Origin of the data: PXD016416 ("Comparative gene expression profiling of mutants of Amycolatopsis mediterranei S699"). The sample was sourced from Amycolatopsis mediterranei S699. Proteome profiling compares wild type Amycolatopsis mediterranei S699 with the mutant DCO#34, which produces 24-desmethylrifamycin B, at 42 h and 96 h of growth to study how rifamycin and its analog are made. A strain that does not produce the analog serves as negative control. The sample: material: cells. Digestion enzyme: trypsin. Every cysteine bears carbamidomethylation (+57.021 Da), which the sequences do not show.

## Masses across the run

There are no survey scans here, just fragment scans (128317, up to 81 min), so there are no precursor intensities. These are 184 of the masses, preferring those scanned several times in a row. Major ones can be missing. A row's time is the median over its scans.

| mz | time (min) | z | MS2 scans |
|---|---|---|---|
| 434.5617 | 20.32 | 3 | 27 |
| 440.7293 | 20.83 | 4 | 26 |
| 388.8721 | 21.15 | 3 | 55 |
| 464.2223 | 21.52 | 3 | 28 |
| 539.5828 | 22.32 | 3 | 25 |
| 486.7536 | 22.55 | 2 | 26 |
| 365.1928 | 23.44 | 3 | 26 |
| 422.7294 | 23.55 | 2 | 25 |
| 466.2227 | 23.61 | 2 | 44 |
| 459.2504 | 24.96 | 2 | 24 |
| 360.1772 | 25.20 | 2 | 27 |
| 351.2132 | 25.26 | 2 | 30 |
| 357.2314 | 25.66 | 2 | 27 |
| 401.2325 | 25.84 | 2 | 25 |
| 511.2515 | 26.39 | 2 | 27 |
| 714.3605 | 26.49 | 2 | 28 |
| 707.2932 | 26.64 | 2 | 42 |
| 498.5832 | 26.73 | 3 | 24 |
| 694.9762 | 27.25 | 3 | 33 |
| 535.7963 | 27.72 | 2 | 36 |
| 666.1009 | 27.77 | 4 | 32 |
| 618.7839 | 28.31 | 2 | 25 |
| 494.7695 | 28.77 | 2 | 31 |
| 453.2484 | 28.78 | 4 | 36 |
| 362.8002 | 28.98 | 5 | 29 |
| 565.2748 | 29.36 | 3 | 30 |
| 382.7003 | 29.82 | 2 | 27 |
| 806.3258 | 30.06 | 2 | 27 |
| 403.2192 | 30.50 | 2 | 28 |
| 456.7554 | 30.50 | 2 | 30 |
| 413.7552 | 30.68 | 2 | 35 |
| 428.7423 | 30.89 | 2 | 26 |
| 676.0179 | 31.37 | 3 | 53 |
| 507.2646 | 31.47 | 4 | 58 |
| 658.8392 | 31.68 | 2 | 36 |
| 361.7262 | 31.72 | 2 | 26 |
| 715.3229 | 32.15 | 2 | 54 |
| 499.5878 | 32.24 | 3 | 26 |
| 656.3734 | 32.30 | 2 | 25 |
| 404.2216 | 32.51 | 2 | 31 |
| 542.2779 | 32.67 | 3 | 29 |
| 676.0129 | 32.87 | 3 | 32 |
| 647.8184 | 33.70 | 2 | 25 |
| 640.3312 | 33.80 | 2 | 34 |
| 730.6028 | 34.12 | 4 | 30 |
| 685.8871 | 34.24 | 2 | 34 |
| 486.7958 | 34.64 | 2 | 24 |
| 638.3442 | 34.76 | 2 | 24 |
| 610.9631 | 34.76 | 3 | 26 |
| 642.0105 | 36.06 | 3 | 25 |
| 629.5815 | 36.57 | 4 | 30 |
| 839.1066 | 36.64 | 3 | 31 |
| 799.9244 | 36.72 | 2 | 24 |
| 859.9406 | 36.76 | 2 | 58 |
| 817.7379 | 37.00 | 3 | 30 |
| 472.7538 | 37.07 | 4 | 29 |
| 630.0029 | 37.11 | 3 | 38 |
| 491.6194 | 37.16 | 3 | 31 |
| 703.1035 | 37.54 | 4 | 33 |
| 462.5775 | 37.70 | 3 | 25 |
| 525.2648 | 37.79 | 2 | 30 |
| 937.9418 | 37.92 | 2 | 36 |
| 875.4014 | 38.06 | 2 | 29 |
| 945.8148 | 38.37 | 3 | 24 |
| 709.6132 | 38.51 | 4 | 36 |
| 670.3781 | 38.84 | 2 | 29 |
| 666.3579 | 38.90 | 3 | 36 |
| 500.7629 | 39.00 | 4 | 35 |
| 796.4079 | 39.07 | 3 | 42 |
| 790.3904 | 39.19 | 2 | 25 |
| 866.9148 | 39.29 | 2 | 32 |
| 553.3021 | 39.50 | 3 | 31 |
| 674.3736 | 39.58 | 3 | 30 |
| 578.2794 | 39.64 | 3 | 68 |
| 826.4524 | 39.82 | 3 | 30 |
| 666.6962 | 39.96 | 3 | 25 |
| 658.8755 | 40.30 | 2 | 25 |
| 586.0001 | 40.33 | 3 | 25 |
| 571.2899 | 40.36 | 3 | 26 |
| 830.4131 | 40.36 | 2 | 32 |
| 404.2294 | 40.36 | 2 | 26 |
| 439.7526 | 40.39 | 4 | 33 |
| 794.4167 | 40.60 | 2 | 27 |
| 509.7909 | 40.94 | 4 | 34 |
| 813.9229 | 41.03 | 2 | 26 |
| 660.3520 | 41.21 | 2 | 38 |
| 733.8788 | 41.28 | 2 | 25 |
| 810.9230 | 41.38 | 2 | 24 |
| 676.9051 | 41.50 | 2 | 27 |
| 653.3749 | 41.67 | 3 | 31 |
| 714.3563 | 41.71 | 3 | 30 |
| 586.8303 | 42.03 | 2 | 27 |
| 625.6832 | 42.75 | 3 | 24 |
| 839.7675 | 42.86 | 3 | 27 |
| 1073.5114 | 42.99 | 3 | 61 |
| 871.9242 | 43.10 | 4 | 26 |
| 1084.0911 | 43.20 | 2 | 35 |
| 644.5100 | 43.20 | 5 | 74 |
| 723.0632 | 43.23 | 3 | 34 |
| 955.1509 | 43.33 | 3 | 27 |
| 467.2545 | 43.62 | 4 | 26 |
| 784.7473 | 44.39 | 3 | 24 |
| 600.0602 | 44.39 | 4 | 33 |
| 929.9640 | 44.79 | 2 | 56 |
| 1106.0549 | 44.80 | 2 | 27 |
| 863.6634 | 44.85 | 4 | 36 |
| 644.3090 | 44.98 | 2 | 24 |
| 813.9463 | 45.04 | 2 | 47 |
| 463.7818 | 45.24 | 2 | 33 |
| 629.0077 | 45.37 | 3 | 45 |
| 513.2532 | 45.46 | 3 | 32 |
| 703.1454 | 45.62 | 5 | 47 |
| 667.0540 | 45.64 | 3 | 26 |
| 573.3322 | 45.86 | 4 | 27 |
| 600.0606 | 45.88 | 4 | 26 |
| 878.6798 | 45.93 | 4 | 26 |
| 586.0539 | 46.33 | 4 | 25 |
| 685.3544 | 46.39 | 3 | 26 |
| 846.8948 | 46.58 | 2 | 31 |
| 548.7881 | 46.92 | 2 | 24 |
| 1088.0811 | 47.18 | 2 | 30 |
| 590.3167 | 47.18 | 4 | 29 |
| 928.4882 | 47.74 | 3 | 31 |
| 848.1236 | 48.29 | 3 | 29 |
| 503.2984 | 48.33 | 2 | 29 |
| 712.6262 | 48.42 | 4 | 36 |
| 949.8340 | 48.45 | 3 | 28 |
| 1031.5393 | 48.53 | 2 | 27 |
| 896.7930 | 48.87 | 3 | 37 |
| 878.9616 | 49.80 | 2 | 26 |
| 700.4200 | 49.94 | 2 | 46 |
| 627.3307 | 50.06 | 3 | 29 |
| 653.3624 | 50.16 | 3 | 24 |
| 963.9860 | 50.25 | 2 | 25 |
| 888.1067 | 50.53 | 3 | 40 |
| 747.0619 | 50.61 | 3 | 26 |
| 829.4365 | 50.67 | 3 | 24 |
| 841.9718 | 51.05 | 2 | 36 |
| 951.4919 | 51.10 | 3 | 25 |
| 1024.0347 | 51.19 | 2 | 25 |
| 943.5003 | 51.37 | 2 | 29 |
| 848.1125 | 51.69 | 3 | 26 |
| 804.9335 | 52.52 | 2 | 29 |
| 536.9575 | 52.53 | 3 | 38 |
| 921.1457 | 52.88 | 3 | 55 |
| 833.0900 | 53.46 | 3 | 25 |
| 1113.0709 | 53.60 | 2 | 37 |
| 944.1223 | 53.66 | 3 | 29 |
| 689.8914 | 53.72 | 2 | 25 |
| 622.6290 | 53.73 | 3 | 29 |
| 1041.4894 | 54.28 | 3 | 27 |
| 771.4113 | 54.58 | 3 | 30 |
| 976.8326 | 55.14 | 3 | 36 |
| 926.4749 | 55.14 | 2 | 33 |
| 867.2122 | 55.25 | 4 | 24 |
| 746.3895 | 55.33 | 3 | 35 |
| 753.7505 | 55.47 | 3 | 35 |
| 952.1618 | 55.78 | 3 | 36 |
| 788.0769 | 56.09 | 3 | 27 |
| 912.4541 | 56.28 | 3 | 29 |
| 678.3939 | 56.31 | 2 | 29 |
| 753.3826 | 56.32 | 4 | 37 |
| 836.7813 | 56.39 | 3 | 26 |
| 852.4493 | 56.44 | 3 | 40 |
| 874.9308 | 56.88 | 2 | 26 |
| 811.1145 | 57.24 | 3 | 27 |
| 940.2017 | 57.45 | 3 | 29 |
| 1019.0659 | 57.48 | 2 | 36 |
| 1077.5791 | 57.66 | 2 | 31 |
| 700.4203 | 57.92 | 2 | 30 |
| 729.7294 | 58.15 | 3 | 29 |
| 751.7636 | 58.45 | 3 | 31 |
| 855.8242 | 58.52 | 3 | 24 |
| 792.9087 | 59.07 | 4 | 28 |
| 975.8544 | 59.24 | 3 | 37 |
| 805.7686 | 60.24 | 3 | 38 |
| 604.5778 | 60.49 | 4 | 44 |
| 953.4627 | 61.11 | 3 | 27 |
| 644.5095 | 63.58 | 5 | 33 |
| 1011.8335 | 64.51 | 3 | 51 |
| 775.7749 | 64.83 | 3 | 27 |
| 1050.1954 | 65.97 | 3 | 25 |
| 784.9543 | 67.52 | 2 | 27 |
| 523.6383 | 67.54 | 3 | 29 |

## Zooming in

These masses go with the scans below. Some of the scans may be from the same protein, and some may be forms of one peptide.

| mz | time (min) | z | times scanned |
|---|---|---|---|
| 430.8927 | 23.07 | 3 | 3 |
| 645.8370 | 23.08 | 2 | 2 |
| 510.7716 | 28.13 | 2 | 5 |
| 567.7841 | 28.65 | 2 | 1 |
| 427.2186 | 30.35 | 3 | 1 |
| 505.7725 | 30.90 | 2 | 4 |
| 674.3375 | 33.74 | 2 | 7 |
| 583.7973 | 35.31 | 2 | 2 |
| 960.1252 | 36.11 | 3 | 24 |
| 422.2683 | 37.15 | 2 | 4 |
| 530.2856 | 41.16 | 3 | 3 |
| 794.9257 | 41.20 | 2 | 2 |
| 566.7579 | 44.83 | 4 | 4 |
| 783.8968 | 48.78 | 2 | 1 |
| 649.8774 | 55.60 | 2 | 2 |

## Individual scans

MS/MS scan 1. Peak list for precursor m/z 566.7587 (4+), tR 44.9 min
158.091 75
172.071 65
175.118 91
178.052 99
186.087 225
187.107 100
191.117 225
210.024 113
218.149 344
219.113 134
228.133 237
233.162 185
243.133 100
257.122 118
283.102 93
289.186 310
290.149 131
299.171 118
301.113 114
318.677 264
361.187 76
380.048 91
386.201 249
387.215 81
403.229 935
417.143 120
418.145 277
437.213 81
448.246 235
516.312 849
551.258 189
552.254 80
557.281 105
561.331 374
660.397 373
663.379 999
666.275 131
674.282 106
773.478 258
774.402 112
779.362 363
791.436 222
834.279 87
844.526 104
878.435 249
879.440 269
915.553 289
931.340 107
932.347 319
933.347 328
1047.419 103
Peak assignments: no ion series assigned
Rank 1: unknown

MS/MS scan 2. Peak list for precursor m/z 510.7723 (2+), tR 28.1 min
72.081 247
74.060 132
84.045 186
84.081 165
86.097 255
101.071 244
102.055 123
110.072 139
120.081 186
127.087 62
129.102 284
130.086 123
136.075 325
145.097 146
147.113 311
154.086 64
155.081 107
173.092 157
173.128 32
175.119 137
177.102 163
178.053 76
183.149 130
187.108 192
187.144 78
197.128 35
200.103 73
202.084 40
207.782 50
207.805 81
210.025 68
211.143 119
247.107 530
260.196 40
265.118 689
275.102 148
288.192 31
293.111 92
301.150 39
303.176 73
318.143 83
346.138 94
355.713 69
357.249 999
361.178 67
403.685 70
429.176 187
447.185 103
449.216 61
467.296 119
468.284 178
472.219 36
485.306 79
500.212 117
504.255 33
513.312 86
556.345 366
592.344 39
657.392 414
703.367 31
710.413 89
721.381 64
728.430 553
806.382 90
Peak assignments:
* 147.113 = y(1)
* 260.196 = y(2)
* 357.249 = y(3)
* 485.306 = y(4)
* 556.345 = y(5)
* 657.392 = y(6)
* 728.430 = y(7)
* 293.111 = b(2)
* 129.102 = y(1)-H2O
* 130.086 = y(1)-NH3
* 467.296 = y(4)-H2O
* 468.284 = y(4)-NH3
* 710.413 = y(7)-H2O
* 355.713 = y(7)-H2O²⁺
* 275.102 = b(2)-H2O
* 346.138 = b(3)-H2O
* 447.185 = b(4)-H2O
* 102.055 = a(1)
* 265.118 = a(2)
* 145.097 = AT-CO internal
* 155.081 = AT-H2O internal
* 173.092 = AT internal
* 183.149 = PL-CO internal
* 200.103 = AQ internal
* 211.143 = PL internal
* 301.150 = TAQ internal
* 74.060 = T immonium
* 84.045 = E-H2O immonium
* 84.081 = K-NH3 immonium
* 86.097 = L/I immonium
* 101.071 = Q immonium
* 136.075 = Y immonium
Rank 1: EYATAQPLK (confident, 99%)
Source protein: Adenosylhomocysteinase (ahcY, A0A9R0UAE2)

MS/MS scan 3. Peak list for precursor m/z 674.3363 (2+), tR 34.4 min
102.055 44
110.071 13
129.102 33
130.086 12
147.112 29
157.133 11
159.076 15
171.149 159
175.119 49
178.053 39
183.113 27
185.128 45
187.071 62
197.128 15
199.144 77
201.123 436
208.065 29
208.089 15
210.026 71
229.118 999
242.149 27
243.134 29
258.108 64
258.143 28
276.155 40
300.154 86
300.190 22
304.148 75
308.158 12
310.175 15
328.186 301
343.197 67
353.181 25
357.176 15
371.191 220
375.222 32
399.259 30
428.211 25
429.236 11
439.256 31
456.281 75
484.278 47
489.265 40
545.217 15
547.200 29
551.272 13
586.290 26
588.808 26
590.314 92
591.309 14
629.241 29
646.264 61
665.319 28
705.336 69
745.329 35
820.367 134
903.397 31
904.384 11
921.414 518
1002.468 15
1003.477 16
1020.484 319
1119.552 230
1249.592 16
Peak assignments:
* 147.112 = y(1)
* 276.155 = y(2)
* 375.222 = y(3)
* 489.265 = y(4)
* 590.314 = y(5)
* 705.336 = y(6)
* 820.367 = y(7)
* 921.414 = y(8)
* 1020.484 = y(9)
* 1119.552 = y(10)
* 229.118 = b(2)
* 328.186 = b(3)
* 129.102 = y(1)-H2O
* 130.086 = y(1)-NH3
* 258.143 = y(2)-H2O
* 903.397 = y(8)-H2O
* 904.384 = y(8)-NH3
* 1002.468 = y(9)-H2O
* 551.272 = y(10)-H2O²⁺
* 310.175 = b(3)-H2O
* 201.123 = a(2)
* 300.190 = a(3)
* 171.149 = VV-CO internal
* 199.144 = VV internal
* 429.236 = EVVT internal
* 102.055 = E immonium
* 1003.477 = y(9)-H2O+i
Rank 1: VEVVTDDTNVEK (confident, 99%)
Source protein: Nitrogen regulatory protein P-II (RAM_09850, A0A9R0NTP1)

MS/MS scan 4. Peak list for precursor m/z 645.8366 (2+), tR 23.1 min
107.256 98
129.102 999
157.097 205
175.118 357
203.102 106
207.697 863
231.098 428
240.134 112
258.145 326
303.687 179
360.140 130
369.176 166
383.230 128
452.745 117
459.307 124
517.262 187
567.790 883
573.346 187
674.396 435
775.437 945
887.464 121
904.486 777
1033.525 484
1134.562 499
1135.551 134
Peak assignments:
* 175.118 = y(1)
* 459.307 = y(4)
* 573.346 = y(5)
* 674.396 = y(6)
* 775.437 = y(7)
* 904.486 = y(8)
* 452.745 = y(8)²⁺
* 1033.525 = y(9)
* 517.262 = y(9)²⁺
* 1134.562 = y(10)
* 567.790 = y(10)²⁺
* 157.097 = b(2)
* 258.145 = b(3)
* 887.464 = y(8)-NH3
* 240.134 = b(3)-H2O
* 369.176 = b(4)-H2O
* 129.102 = a(2)
* 203.102 = TT internal
* 231.098 = TE internal
* 360.140 = TEE internal
Rank 1: GVTEETTNGVKR (confident, 99%)
Source protein: Adenosylhomocysteinase (ahcY, A0A9R0UAE2)

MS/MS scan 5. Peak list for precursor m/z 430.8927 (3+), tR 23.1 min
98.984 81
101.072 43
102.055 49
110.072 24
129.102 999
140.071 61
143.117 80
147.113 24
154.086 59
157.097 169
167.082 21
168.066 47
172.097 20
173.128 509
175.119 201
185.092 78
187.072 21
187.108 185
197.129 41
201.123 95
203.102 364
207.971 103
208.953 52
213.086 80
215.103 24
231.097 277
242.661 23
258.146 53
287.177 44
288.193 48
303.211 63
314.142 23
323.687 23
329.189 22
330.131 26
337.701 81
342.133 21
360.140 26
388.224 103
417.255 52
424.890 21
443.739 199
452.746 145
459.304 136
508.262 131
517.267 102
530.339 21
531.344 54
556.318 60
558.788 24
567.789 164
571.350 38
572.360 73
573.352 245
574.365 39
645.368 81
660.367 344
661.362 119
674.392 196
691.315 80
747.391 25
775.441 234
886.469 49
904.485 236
The same neutral mass as scan 4, in a different charge state and at about the same time. The peaks in common include that scan's y(4), y(5), y(6), y(7), y(8), y(8)²⁺, y(9)²⁺ and y(10)²⁺.
Peak assignments:
* 175.119 = y(1)
* 303.211 = y(2)
* 459.304 = y(4)
* 573.352 = y(5)
* 287.177 = y(5)²⁺
* 674.392 = y(6)
* 337.701 = y(6)²⁺
* 775.441 = y(7)
* 388.224 = y(7)²⁺
* 904.485 = y(8)
* 452.746 = y(8)²⁺
* 517.267 = y(9)²⁺
* 567.789 = y(10)²⁺
* 157.097 = b(2)
* 258.146 = b(3)
* 556.318 = y(5)-NH3
* 329.189 = y(6)-NH3²⁺
* 886.469 = y(8)-H2O
* 443.739 = y(8)-H2O²⁺
* 508.262 = y(9)-H2O²⁺
* 129.102 = a(2)
* 424.890 = precursor-H2O³⁺
* 173.128 = VT-CO internal
* 185.092 = TT-H2O internal
* 201.123 = VT internal
* 203.102 = TT internal
* 213.086 = TE-H2O internal
* 231.097 = TE internal
* 342.133 = TEE-H2O internal
* 360.140 = TEE internal
* 102.055 = E immonium
Rank 1: GVTEETTNGVKR (confident, 99%)
Source protein: Adenosylhomocysteinase (ahcY, A0A9R0UAE2)

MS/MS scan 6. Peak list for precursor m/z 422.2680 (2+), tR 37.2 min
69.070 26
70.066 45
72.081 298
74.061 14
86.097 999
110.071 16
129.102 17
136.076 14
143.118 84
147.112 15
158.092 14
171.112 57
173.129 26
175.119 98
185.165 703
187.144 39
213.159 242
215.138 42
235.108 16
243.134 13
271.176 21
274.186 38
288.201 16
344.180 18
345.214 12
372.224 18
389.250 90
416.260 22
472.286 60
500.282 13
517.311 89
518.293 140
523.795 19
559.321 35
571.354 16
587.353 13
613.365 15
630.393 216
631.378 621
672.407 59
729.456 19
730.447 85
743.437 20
Peak assignments:
* 175.119 = y(1)
* 288.201 = y(2)
* 389.250 = y(3)
* 518.293 = y(4)
* 631.378 = y(5)
* 730.447 = y(6)
* 213.159 = b(2)
* 158.092 = y(1)-NH3
* 271.176 = y(2)-NH3
* 372.224 = y(3)-NH3
* 500.282 = y(4)-H2O
* 613.365 = y(5)-H2O
* 185.165 = a(2)
* 187.144 = TL-CO internal
* 215.138 = TL internal
* 243.134 = LE internal
* 344.180 = LET internal
* 72.081 = V immonium
* 74.061 = T immonium
* 86.097 = L/I immonium
Rank 1: IVLETLR (confident, 98%)
Source protein: Adenosylhomocysteinase (ahcY, A0A9R0UAE2)
Further peaks fit a co-eluting peptide: LVITQLR (2+), giving y(3) 416.260, y(4) 517.311, y(5) 630.393, y(6) 729.456

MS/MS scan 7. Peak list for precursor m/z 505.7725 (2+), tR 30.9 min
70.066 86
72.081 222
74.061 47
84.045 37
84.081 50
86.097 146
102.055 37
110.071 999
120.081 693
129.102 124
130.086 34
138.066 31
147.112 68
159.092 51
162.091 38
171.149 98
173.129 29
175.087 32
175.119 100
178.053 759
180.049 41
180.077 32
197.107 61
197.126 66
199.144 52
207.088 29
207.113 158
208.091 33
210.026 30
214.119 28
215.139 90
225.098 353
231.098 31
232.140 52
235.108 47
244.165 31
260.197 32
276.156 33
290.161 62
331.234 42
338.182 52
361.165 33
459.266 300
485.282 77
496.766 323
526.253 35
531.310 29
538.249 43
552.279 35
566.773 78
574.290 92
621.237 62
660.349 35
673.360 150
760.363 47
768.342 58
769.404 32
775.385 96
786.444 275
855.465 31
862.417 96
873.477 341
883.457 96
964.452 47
Peak assignments:
* 175.119 = y(1)
* 459.266 = y(4)
* 574.290 = y(5)
* 673.360 = y(6)
* 786.444 = y(7)
* 873.477 = y(8)
* 225.098 = b(2)
* 338.182 = b(3)
* 552.279 = b(5)
* 855.465 = y(8)-H2O
* 207.088 = b(2)-H2O
* 496.766 = precursor-H2O²⁺
* 72.081 = V immonium
* 86.097 = L/I immonium
* 110.071 = H immonium
Rank 1: HSLVDGLNR (confident, 99%)
Source protein: Adenosylhomocysteinase (ahcY, A0A9R0UAE2)
Further peaks fit a co-eluting peptide: FSDEAEALK (2+), giving y(1) 147.112, b(2) 235.108, y(2) 260.197, y(3) 331.234, y(5) 531.310, y(7) 775.385, y(8) 862.417

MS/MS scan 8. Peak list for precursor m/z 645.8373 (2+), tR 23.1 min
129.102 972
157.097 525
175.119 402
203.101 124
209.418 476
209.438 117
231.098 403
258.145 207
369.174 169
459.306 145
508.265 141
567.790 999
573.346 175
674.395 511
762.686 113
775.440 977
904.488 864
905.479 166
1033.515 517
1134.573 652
The same precursor as scan 4 and at about the same time. Recurring here: scan 4's y(1), y(4), y(5), y(6), y(7), y(8), y(10) and y(10)²⁺.
Peak assignments:
* 175.119 = y(1)
* 459.306 = y(4)
* 573.346 = y(5)
* 674.395 = y(6)
* 775.440 = y(7)
* 904.488 = y(8)
* 1134.573 = y(10)
* 567.790 = y(10)²⁺
* 157.097 = b(2)
* 258.145 = b(3)
* 508.265 = y(9)-H2O²⁺
* 369.174 = b(4)-H2O
* 129.102 = a(2)
* 203.101 = TT internal
* 231.098 = TE internal
Rank 1: GVTEETTNGVKR (confident, 99%)
Source protein: Adenosylhomocysteinase (ahcY, A0A9R0UAE2)

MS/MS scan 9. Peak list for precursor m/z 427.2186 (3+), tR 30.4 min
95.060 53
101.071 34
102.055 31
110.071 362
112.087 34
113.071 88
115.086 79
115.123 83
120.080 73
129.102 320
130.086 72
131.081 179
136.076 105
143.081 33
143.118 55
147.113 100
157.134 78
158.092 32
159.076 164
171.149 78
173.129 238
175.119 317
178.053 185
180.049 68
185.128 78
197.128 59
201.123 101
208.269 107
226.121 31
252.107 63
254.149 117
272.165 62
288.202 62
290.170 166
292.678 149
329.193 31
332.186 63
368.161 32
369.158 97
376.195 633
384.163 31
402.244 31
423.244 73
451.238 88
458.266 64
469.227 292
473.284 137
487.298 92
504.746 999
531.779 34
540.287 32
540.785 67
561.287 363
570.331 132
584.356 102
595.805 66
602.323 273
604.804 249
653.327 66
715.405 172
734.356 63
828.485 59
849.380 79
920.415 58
Peak assignments:
* 175.119 = y(1)
* 290.170 = y(4)²⁺
* 376.195 = y(6)²⁺
* 469.227 = y(8)²⁺
* 504.746 = y(9)²⁺
* 561.287 = y(10)²⁺
* 604.804 = y(11)²⁺
* 159.076 = b(2)
* 158.092 = y(1)-NH3
* 734.356 = y(6)-NH3
* 849.380 = y(7)-NH3
* 920.415 = y(8)-NH3
* 254.149 = b(3)-H2O
* 131.081 = a(2)
* 115.086 = AA-CO internal
* 143.081 = AA internal
* 157.134 = LA-CO internal
* 173.129 = SL-CO internal
* 185.128 = LA internal
* 201.123 = SL internal
* 112.087 = R-NH3 immonium
* 120.080 = F immonium
Rank 1: ASLAADGDRFTR (confident, 99%)
Source protein: Adenosylhomocysteinase (ahcY, A0A9R0UAE2)
Further peaks fit a co-eluting peptide: AKNHLLEANLR (3+), giving y(2) 288.202, y(3) 402.244, b(4) 451.238, y(4) 473.284, y(5) 602.323, y(6) 715.405

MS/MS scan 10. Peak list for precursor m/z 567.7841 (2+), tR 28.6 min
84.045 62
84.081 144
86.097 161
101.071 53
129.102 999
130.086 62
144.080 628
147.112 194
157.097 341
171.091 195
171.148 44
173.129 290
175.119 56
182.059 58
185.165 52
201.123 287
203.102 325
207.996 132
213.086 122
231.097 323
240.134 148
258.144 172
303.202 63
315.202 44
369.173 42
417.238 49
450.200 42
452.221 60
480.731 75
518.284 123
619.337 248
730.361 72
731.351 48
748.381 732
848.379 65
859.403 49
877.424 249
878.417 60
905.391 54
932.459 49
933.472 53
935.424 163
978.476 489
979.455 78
Against scan 5, this peptide measures about 156.10 Da lighter. The peaks in common include that scan's b(2) and b(3). Moved by the same mass: that scan's y(2) to 147.112 (y(1) here), y(4) to 303.202 (y(3) here), y(7) to 619.337 (y(6) here), y(8) to 748.381 (y(7) here).
Peak assignments:
* 147.112 = y(1)
* 303.202 = y(3)
* 619.337 = y(6)
* 748.381 = y(7)
* 877.424 = y(8)
* 978.476 = y(9)
* 157.097 = b(2)
* 258.144 = b(3)
* 130.086 = y(1)-NH3
* 731.351 = y(7)-NH3
* 480.731 = y(9)-H2O²⁺
* 240.134 = b(3)-H2O
* 369.173 = b(4)-H2O
* 129.102 = a(2)
* 173.129 = VT-CO internal
* 201.123 = VT internal
* 203.102 = TT internal
* 213.086 = TE-H2O internal
* 231.097 = TE internal
* 84.045 = E-H2O immonium
* 84.081 = K-NH3 immonium
Rank 1: GVTEETTNGVK (confident, 99%)
Source protein: Adenosylhomocysteinase (ahcY, A0A9R0UAE2)

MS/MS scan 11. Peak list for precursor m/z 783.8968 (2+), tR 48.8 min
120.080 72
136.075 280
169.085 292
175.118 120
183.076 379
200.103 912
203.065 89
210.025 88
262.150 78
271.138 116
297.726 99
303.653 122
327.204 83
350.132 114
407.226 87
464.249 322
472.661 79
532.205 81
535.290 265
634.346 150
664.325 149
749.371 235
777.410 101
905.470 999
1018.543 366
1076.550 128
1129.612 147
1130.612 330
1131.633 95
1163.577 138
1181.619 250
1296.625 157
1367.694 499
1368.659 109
Peak assignments:
* 407.226 = y(3)
* 464.249 = y(4)
* 535.290 = y(5)
* 634.346 = y(6)
* 749.371 = y(7)
* 905.470 = y(9)
* 1018.543 = y(10)
* 1181.619 = y(11)
* 1296.625 = y(12)
* 1367.694 = y(13)
* 200.103 = b(2)
* 271.138 = b(3)
* 183.076 = b(2)-NH3
* 532.205 = b(5)-NH3
* 350.132 = ADY internal
* 136.075 = Y immonium
Rank 1: AQADYIGVDVAGPYK (confident, 99%)
Source protein: Adenosylhomocysteinase (ahcY, A0A9R0UAE2)

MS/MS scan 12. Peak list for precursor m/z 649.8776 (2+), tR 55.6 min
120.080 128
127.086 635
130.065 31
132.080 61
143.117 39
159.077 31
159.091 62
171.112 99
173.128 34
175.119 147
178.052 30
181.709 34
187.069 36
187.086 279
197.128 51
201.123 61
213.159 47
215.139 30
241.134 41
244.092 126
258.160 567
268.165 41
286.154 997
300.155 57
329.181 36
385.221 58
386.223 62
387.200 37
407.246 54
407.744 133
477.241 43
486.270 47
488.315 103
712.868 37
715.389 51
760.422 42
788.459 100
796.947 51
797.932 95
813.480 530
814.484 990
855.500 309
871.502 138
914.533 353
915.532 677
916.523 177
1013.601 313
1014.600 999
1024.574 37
Peak assignments:
* 175.119 = y(1)
* 488.315 = y(4)
* 813.480 = y(7)
* 407.246 = y(7)²⁺
* 914.533 = y(8)
* 1013.601 = y(9)
* 286.154 = b(2)
* 385.221 = b(3)
* 486.270 = b(4)
* 258.160 = a(2)
* 387.200 = WVT internal
* 159.091 = W immonium
Rank 1: VWVTPVETVIR (confident, 99%)
Source protein: Nitrogen regulatory protein P-II (RAM_09850, A0A9R0NTP1)

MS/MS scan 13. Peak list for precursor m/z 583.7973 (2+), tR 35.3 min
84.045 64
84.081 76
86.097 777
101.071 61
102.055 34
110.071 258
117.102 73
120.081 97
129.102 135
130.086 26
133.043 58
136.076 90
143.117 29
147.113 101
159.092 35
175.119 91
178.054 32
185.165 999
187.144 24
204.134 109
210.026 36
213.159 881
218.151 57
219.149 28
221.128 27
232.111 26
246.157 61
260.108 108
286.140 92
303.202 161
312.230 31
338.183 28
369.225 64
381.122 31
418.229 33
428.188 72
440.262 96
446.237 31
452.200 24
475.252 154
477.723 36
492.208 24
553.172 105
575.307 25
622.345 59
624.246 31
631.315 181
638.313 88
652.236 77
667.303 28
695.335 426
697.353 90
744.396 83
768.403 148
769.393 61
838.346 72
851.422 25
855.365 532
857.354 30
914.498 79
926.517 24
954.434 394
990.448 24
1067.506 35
Peak assignments:
* 147.113 = y(1)
* 204.134 = y(2)
* 303.202 = y(3)
* 418.229 = y(4)
* 475.252 = y(5)
* 638.313 = y(6)
* 695.335 = y(7)
* 855.365 = y(8)
* 428.188 = y(8)²⁺
* 954.434 = y(9)
* 477.723 = y(9)²⁺
* 213.159 = b(2)
* 312.230 = b(3)
* 129.102 = y(1)-H2O
* 130.086 = y(1)-NH3
* 838.346 = y(8)-NH3
* 185.165 = a(2)
* 232.111 = VC-CO internal
* 260.108 = VC internal
* 381.122 = CGY internal
* 84.081 = K-NH3 immonium
* 86.097 = L/I immonium
* 133.043 = C(cam) immonium
* 136.076 = Y immonium
Rank 1: VLVCGYGDVGK (confident, 99%)
Source protein: Adenosylhomocysteinase (ahcY, A0A9R0UAE2)

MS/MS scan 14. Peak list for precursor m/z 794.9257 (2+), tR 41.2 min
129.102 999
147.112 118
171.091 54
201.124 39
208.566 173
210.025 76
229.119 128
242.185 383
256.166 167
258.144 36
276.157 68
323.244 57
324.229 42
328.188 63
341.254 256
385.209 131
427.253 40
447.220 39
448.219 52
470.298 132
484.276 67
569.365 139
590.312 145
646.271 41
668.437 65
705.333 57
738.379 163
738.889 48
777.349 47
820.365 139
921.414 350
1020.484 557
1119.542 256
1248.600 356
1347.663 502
Relative to scan 3, this peptide measures about 241.18 Da heavier. Recurring here: that scan's y(1), y(2), y(5), y(6), y(7), y(8), y(9) and y(10). Moved by the same mass: scan 3's b(2) to 470.298 (b(4) here), b(3) to 569.365 (b(5) here).
Peak assignments:
* 147.112 = y(1)
* 276.157 = y(2)
* 590.312 = y(5)
* 705.333 = y(6)
* 820.365 = y(7)
* 921.414 = y(8)
* 1020.484 = y(9)
* 1119.542 = y(10)
* 1248.600 = y(11)
* 1347.663 = y(12)
* 738.379 = y(13)²⁺
* 242.185 = b(2)
* 341.254 = b(3)
* 470.298 = b(4)
* 569.365 = b(5)
* 668.437 = b(6)
* 129.102 = y(1)-H2O
* 258.144 = y(2)-H2O
* 323.244 = b(3)-H2O
* 324.229 = b(3)-NH3
* 201.124 = VT internal
* 229.119 = VE internal
* 328.188 = VEV internal
* 427.253 = VEVV internal
Rank 1: LKVEVVTDDTNVEK (confident, 99%)
Source protein: Nitrogen regulatory protein P-II (RAM_09850, A0A9R0NTP1)

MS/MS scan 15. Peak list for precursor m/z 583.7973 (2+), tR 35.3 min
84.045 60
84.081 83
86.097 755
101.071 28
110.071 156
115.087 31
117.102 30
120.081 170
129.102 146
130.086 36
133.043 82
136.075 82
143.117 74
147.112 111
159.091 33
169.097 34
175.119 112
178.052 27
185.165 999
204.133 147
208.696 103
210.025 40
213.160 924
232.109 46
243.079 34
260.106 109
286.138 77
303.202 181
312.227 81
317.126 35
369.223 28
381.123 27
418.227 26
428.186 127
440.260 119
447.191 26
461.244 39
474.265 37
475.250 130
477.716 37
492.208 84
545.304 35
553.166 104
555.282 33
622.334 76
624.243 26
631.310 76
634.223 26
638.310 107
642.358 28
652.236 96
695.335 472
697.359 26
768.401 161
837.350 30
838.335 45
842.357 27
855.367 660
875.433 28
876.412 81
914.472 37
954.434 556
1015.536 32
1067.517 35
Same precursor as scan 13 and at about the same time. Recurring here: scan 13's y(4), y(5), y(6), y(7), y(8), y(8)²⁺, y(9) and y(9)²⁺.
Peak assignments:
* 147.112 = y(1)
* 204.133 = y(2)
* 303.202 = y(3)
* 418.227 = y(4)
* 475.250 = y(5)
* 638.310 = y(6)
* 695.335 = y(7)
* 855.367 = y(8)
* 428.186 = y(8)²⁺
* 954.434 = y(9)
* 477.716 = y(9)²⁺
* 1067.517 = y(10)
* 213.160 = b(2)
* 312.227 = b(3)
* 129.102 = y(1)-H2O
* 130.086 = y(1)-NH3
* 837.350 = y(8)-H2O
* 838.335 = y(8)-NH3
* 185.165 = a(2)
* 232.109 = VC-CO internal
* 260.106 = VC internal
* 317.126 = VCG internal
* 381.123 = CGY internal
* 84.081 = K-NH3 immonium
* 86.097 = L/I immonium
* 133.043 = C(cam) immonium
* 136.075 = Y immonium
Rank 1: VLVCGYGDVGK (confident, 99%)
Source protein: Adenosylhomocysteinase (ahcY, A0A9R0UAE2)

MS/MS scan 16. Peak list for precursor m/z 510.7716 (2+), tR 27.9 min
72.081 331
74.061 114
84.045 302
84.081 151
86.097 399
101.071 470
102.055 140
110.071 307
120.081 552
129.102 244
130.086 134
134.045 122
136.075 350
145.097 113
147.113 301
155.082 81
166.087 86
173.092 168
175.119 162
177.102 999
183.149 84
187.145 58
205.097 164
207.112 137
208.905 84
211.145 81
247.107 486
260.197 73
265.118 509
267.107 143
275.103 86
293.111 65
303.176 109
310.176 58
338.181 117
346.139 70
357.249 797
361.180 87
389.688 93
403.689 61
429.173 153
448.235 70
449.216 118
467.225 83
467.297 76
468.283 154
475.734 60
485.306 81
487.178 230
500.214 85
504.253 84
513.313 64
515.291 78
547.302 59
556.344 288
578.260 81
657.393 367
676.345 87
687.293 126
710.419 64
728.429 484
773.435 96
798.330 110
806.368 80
The same precursor as scan 2 and at about the same time. Shared peaks include scan 2's b(2), y(1), y(2), y(3), y(4), y(5), y(6) and y(7).
Peak assignments:
* 147.113 = y(1)
* 260.197 = y(2)
* 357.249 = y(3)
* 485.306 = y(4)
* 556.344 = y(5)
* 657.393 = y(6)
* 728.429 = y(7)
* 293.111 = b(2)
* 129.102 = y(1)-H2O
* 130.086 = y(1)-NH3
* 467.297 = y(4)-H2O
* 468.283 = y(4)-NH3
* 710.419 = y(7)-H2O
* 275.103 = b(2)-H2O
* 346.139 = b(3)-H2O
* 102.055 = a(1)
* 265.118 = a(2)
* 74.061 = T immonium
* 84.045 = E-H2O immonium
* 84.081 = K-NH3 immonium
* 86.097 = L/I immonium
* 101.071 = Q immonium
* 136.075 = Y immonium
Rank 1: EYATAQPLK (confident, 99%)
Source protein: Adenosylhomocysteinase (ahcY, A0A9R0UAE2)

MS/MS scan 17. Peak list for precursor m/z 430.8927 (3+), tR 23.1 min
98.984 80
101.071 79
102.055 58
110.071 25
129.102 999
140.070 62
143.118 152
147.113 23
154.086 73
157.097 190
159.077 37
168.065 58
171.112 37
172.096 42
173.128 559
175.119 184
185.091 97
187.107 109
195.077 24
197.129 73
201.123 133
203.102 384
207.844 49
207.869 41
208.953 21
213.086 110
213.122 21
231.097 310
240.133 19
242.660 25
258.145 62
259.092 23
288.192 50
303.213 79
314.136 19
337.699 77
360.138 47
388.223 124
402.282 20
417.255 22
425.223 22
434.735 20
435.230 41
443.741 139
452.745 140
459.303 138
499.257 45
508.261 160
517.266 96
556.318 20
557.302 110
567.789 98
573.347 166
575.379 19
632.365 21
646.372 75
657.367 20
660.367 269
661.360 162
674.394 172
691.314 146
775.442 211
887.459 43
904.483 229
Same precursor as scan 5 and at about the same time. Shared peaks include scan 5's y(6), y(6)²⁺, y(7), y(7)²⁺, y(8), y(8)²⁺, y(9)²⁺ and y(10)²⁺.
Peak assignments:
* 175.119 = y(1)
* 303.213 = y(2)
* 402.282 = y(3)
* 459.303 = y(4)
* 573.347 = y(5)
* 674.394 = y(6)
* 337.699 = y(6)²⁺
* 775.442 = y(7)
* 388.223 = y(7)²⁺
* 904.483 = y(8)
* 452.745 = y(8)²⁺
* 517.266 = y(9)²⁺
* 567.789 = y(10)²⁺
* 157.097 = b(2)
* 258.145 = b(3)
* 556.318 = y(5)-NH3
* 657.367 = y(6)-NH3
* 887.459 = y(8)-NH3
* 443.741 = y(8)-H2O²⁺
* 508.261 = y(9)-H2O²⁺
* 240.133 = b(3)-H2O
* 129.102 = a(2)
* 173.128 = VT-CO internal
* 185.091 = TT-H2O internal
* 201.123 = VT internal
* 203.102 = TT internal
* 213.086 = TE-H2O internal
* 231.097 = TE internal
* 259.092 = EE internal
* 360.138 = TEE internal
* 102.055 = E immonium
Rank 1: GVTEETTNGVKR (confident, 99%)
Source protein: Adenosylhomocysteinase (ahcY, A0A9R0UAE2)

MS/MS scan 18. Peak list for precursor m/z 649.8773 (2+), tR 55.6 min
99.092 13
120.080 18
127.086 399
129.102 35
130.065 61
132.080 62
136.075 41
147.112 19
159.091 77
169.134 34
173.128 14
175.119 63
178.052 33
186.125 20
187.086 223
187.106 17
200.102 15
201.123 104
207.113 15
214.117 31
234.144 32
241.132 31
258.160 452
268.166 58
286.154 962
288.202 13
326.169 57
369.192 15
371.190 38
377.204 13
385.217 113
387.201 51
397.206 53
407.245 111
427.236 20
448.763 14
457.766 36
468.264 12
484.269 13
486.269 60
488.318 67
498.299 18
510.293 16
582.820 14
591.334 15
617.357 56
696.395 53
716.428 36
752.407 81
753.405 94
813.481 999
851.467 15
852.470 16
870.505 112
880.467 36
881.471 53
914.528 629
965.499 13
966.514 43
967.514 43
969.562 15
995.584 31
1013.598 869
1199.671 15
Same precursor as scan 12 and at about the same time. Recurring here: scan 12's b(3), b(4), y(1), y(4), y(7), y(7)²⁺, y(8) and y(9).
Peak assignments:
* 175.119 = y(1)
* 288.202 = y(2)
* 488.318 = y(4)
* 617.357 = y(5)
* 716.428 = y(6)
* 813.481 = y(7)
* 407.245 = y(7)²⁺
* 914.528 = y(8)
* 457.766 = y(8)²⁺
* 1013.598 = y(9)
* 1199.671 = y(10)
* 286.154 = b(2)
* 385.217 = b(3)
* 486.269 = b(4)
* 448.763 = y(8)-H2O²⁺
* 995.584 = y(9)-H2O
* 498.299 = y(9)-H2O²⁺
* 591.334 = y(10)-H2O²⁺
* 468.264 = b(4)-H2O
* 258.160 = a(2)
* 173.128 = VT-CO internal
* 201.123 = VT internal
* 326.169 = PVE internal
* 369.192 = WVT-H2O internal
* 387.201 = WVT internal
* 159.091 = W immonium
Rank 1: VWVTPVETVIR (confident, 99%)
Source protein: Nitrogen regulatory protein P-II (RAM_09850, A0A9R0NTP1)
Further peaks fit a co-eluting peptide: GNRVPLDVNVGDVVIYSK (3+), giving y(1) 147.112, y(2) 234.144, y(3) 397.206, y(4) 510.293, b(7) 752.407, b(8) 851.467

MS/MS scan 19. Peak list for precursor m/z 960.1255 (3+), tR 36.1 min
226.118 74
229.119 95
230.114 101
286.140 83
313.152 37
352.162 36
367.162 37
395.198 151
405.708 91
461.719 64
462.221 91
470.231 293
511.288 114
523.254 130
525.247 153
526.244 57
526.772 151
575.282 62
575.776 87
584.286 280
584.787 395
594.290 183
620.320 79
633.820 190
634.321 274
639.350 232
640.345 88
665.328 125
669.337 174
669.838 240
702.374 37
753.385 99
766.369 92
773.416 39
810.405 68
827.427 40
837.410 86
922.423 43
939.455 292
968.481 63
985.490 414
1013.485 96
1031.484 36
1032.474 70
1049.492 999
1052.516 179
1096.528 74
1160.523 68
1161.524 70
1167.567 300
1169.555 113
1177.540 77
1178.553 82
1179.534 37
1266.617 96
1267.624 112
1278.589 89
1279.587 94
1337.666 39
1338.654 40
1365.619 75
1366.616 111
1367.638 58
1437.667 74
Peak assignments: no ion series assigned
Rank 1: no confident match

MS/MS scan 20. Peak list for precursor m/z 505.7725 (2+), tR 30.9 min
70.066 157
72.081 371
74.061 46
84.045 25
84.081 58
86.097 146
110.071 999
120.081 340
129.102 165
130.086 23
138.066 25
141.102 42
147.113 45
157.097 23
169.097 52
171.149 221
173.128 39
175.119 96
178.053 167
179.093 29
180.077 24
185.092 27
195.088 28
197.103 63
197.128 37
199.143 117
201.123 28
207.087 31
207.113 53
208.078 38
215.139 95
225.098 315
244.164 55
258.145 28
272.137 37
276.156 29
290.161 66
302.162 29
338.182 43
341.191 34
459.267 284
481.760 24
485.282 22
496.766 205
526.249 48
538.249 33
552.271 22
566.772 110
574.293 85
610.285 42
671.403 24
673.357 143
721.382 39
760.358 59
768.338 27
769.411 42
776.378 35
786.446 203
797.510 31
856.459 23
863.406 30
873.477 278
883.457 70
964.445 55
Same precursor as scan 7 and at about the same time. Shared peaks include scan 7's b(3), b(5), y(1), y(4), y(5), y(6), y(7) and y(8).
Peak assignments:
* 175.119 = y(1)
* 459.267 = y(4)
* 574.293 = y(5)
* 673.357 = y(6)
* 786.446 = y(7)
* 873.477 = y(8)
* 225.098 = b(2)
* 338.182 = b(3)
* 552.271 = b(5)
* 272.137 = y(2)-NH3
* 856.459 = y(8)-NH3
* 207.087 = b(2)-H2O
* 197.103 = a(2)
* 496.766 = precursor-H2O²⁺
* 173.128 = SL-CO internal
* 201.123 = SL internal
* 72.081 = V immonium
* 86.097 = L/I immonium
* 110.071 = H immonium
Rank 1: HSLVDGLNR (confident, 99%)
Source protein: Adenosylhomocysteinase (ahcY, A0A9R0UAE2)

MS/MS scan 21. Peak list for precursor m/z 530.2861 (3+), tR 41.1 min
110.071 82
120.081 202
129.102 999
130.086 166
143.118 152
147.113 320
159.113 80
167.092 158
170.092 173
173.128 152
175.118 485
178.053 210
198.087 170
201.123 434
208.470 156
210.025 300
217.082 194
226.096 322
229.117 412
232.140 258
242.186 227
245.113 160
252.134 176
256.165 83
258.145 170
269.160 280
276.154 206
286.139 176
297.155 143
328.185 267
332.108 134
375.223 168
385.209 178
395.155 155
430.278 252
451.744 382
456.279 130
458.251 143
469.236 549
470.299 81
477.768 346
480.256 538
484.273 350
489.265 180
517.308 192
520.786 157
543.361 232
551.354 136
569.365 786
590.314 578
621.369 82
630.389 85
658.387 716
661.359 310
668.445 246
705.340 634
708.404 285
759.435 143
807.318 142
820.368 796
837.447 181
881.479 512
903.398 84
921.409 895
The same neutral mass as scan 14, at another charge and at about the same time. Recurring here: scan 14's b(4), b(5), y(1), y(2), y(5), y(6), y(7) and y(8).
Peak assignments:
* 147.113 = y(1)
* 276.154 = y(2)
* 375.223 = y(3)
* 489.265 = y(4)
* 590.314 = y(5)
* 705.340 = y(6)
* 820.368 = y(7)
* 921.409 = y(8)
* 242.186 = b(2)
* 470.299 = b(4)
* 569.365 = b(5)
* 129.102 = y(1)-H2O
* 130.086 = y(1)-NH3
* 258.145 = y(2)-H2O
* 903.398 = y(8)-H2O
* 551.354 = b(5)-H2O
* 328.185 = VEV internal
* 332.108 = TDD internal
* 456.279 = KVEV internal
Rank 1: LKVEVVTDDTNVEK (confident, 99%)
Source protein: Nitrogen regulatory protein P-II (RAM_09850, A0A9R0NTP1)

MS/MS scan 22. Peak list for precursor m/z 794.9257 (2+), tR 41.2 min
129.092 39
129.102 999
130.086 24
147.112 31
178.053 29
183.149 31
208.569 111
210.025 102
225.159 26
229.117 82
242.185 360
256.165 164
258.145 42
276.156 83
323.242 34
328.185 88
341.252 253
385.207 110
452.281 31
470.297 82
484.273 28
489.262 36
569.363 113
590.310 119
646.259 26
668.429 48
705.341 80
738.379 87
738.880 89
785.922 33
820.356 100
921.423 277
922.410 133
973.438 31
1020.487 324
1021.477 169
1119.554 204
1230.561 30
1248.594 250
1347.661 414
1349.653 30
The same precursor as scan 14 and at about the same time. The peaks in common include that scan's y(6), y(7), y(8), y(9), y(10), y(11), y(12) and y(13)²⁺.
Peak assignments:
* 147.112 = y(1)
* 276.156 = y(2)
* 489.262 = y(4)
* 590.310 = y(5)
* 705.341 = y(6)
* 820.356 = y(7)
* 921.423 = y(8)
* 1020.487 = y(9)
* 1119.554 = y(10)
* 1248.594 = y(11)
* 1347.661 = y(12)
* 738.379 = y(13)²⁺
* 242.185 = b(2)
* 341.252 = b(3)
* 470.297 = b(4)
* 569.363 = b(5)
* 668.429 = b(6)
* 129.102 = y(1)-H2O
* 130.086 = y(1)-NH3
* 258.145 = y(2)-H2O
* 1230.561 = y(11)-H2O
* 225.159 = b(2)-NH3
* 323.242 = b(3)-H2O
* 452.281 = b(4)-H2O
* 785.922 = precursor-H2O²⁺
* 229.117 = VE internal
* 328.185 = VEV internal
* 738.880 = y(13)²⁺+i
Rank 1: LKVEVVTDDTNVEK (confident, 99%)
Source protein: Nitrogen regulatory protein P-II (RAM_09850, A0A9R0NTP1)

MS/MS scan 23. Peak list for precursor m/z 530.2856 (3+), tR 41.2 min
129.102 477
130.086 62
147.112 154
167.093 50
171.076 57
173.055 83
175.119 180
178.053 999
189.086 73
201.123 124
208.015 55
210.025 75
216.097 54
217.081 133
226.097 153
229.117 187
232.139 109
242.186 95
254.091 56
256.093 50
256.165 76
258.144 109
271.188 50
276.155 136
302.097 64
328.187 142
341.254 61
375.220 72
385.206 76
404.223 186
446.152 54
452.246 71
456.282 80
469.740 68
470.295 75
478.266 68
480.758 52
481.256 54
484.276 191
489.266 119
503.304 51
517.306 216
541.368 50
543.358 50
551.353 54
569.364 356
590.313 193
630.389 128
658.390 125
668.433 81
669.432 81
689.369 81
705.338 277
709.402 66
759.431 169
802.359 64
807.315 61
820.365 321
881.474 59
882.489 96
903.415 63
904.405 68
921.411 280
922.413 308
Same precursor as scan 21 and at about the same time. Shared peaks include that scan's y(1), y(2), y(3), y(4), y(5), y(6), y(7) and y(8).
Peak assignments:
* 147.112 = y(1)
* 276.155 = y(2)
* 375.220 = y(3)
* 489.266 = y(4)
* 590.313 = y(5)
* 705.338 = y(6)
* 820.365 = y(7)
* 921.411 = y(8)
* 242.186 = b(2)
* 341.254 = b(3)
* 470.295 = b(4)
* 569.364 = b(5)
* 668.433 = b(6)
* 129.102 = y(1)-H2O
* 130.086 = y(1)-NH3
* 258.144 = y(2)-H2O
* 802.359 = y(7)-H2O
* 551.353 = b(5)-H2O
* 541.368 = a(5)
* 328.187 = VEV internal
* 446.152 = DDTN internal
* 456.282 = KVEV internal
* 922.413 = y(8)+i
Rank 1: LKVEVVTDDTNVEK (confident, 99%)
Source protein: Nitrogen regulatory protein P-II (RAM_09850, A0A9R0NTP1)

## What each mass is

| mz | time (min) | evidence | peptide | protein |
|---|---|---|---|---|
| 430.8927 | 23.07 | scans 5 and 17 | GVTEETTNGVKR | ahcY |
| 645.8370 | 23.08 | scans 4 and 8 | GVTEETTNGVKR | ahcY |
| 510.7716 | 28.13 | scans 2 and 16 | EYATAQPLK | ahcY |
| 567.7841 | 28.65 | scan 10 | GVTEETTNGVK | ahcY |
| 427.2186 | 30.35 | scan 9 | ASLAADGDRFTR | ahcY |
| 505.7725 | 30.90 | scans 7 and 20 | HSLVDGLNR | ahcY |
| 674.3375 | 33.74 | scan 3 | VEVVTDDTNVEK | Nitrogen regulatory protein P-II (A0A9R0NTP1) |
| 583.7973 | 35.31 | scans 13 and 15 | VLVCGYGDVGK | ahcY |
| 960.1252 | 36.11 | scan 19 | unlabelled | - |
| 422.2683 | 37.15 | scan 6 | IVLETLR | ahcY |
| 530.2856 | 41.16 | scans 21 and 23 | LKVEVVTDDTNVEK | Nitrogen regulatory protein P-II (A0A9R0NTP1) |
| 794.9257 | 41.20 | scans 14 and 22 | LKVEVVTDDTNVEK | Nitrogen regulatory protein P-II (A0A9R0NTP1) |
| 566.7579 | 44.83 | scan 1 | unlabelled | - |
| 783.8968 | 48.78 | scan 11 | AQADYIGVDVAGPYK | ahcY |
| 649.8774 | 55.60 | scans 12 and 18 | VWVTPVETVIR | Nitrogen regulatory protein P-II (A0A9R0NTP1) |

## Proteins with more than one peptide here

- Scans 2, 4, 5, 6, 7, 8, 9, 10, 11, 13, 15, 16, 17 and 20: 8 peptides of Adenosylhomocysteinase (ahcY, A0A9R0UAE2). These scans cover residues 44-52, 180-198, 205-216, 250-258, 269-279 and 466-480 of its 486 residues.
- Scans 3, 12, 14, 18, 21, 22 and 23: 3 peptides of Nitrogen regulatory protein P-II (RAM_09850, A0A9R0NTP1). These scans cover residues 59-72 and 91-101 of its 112 residues.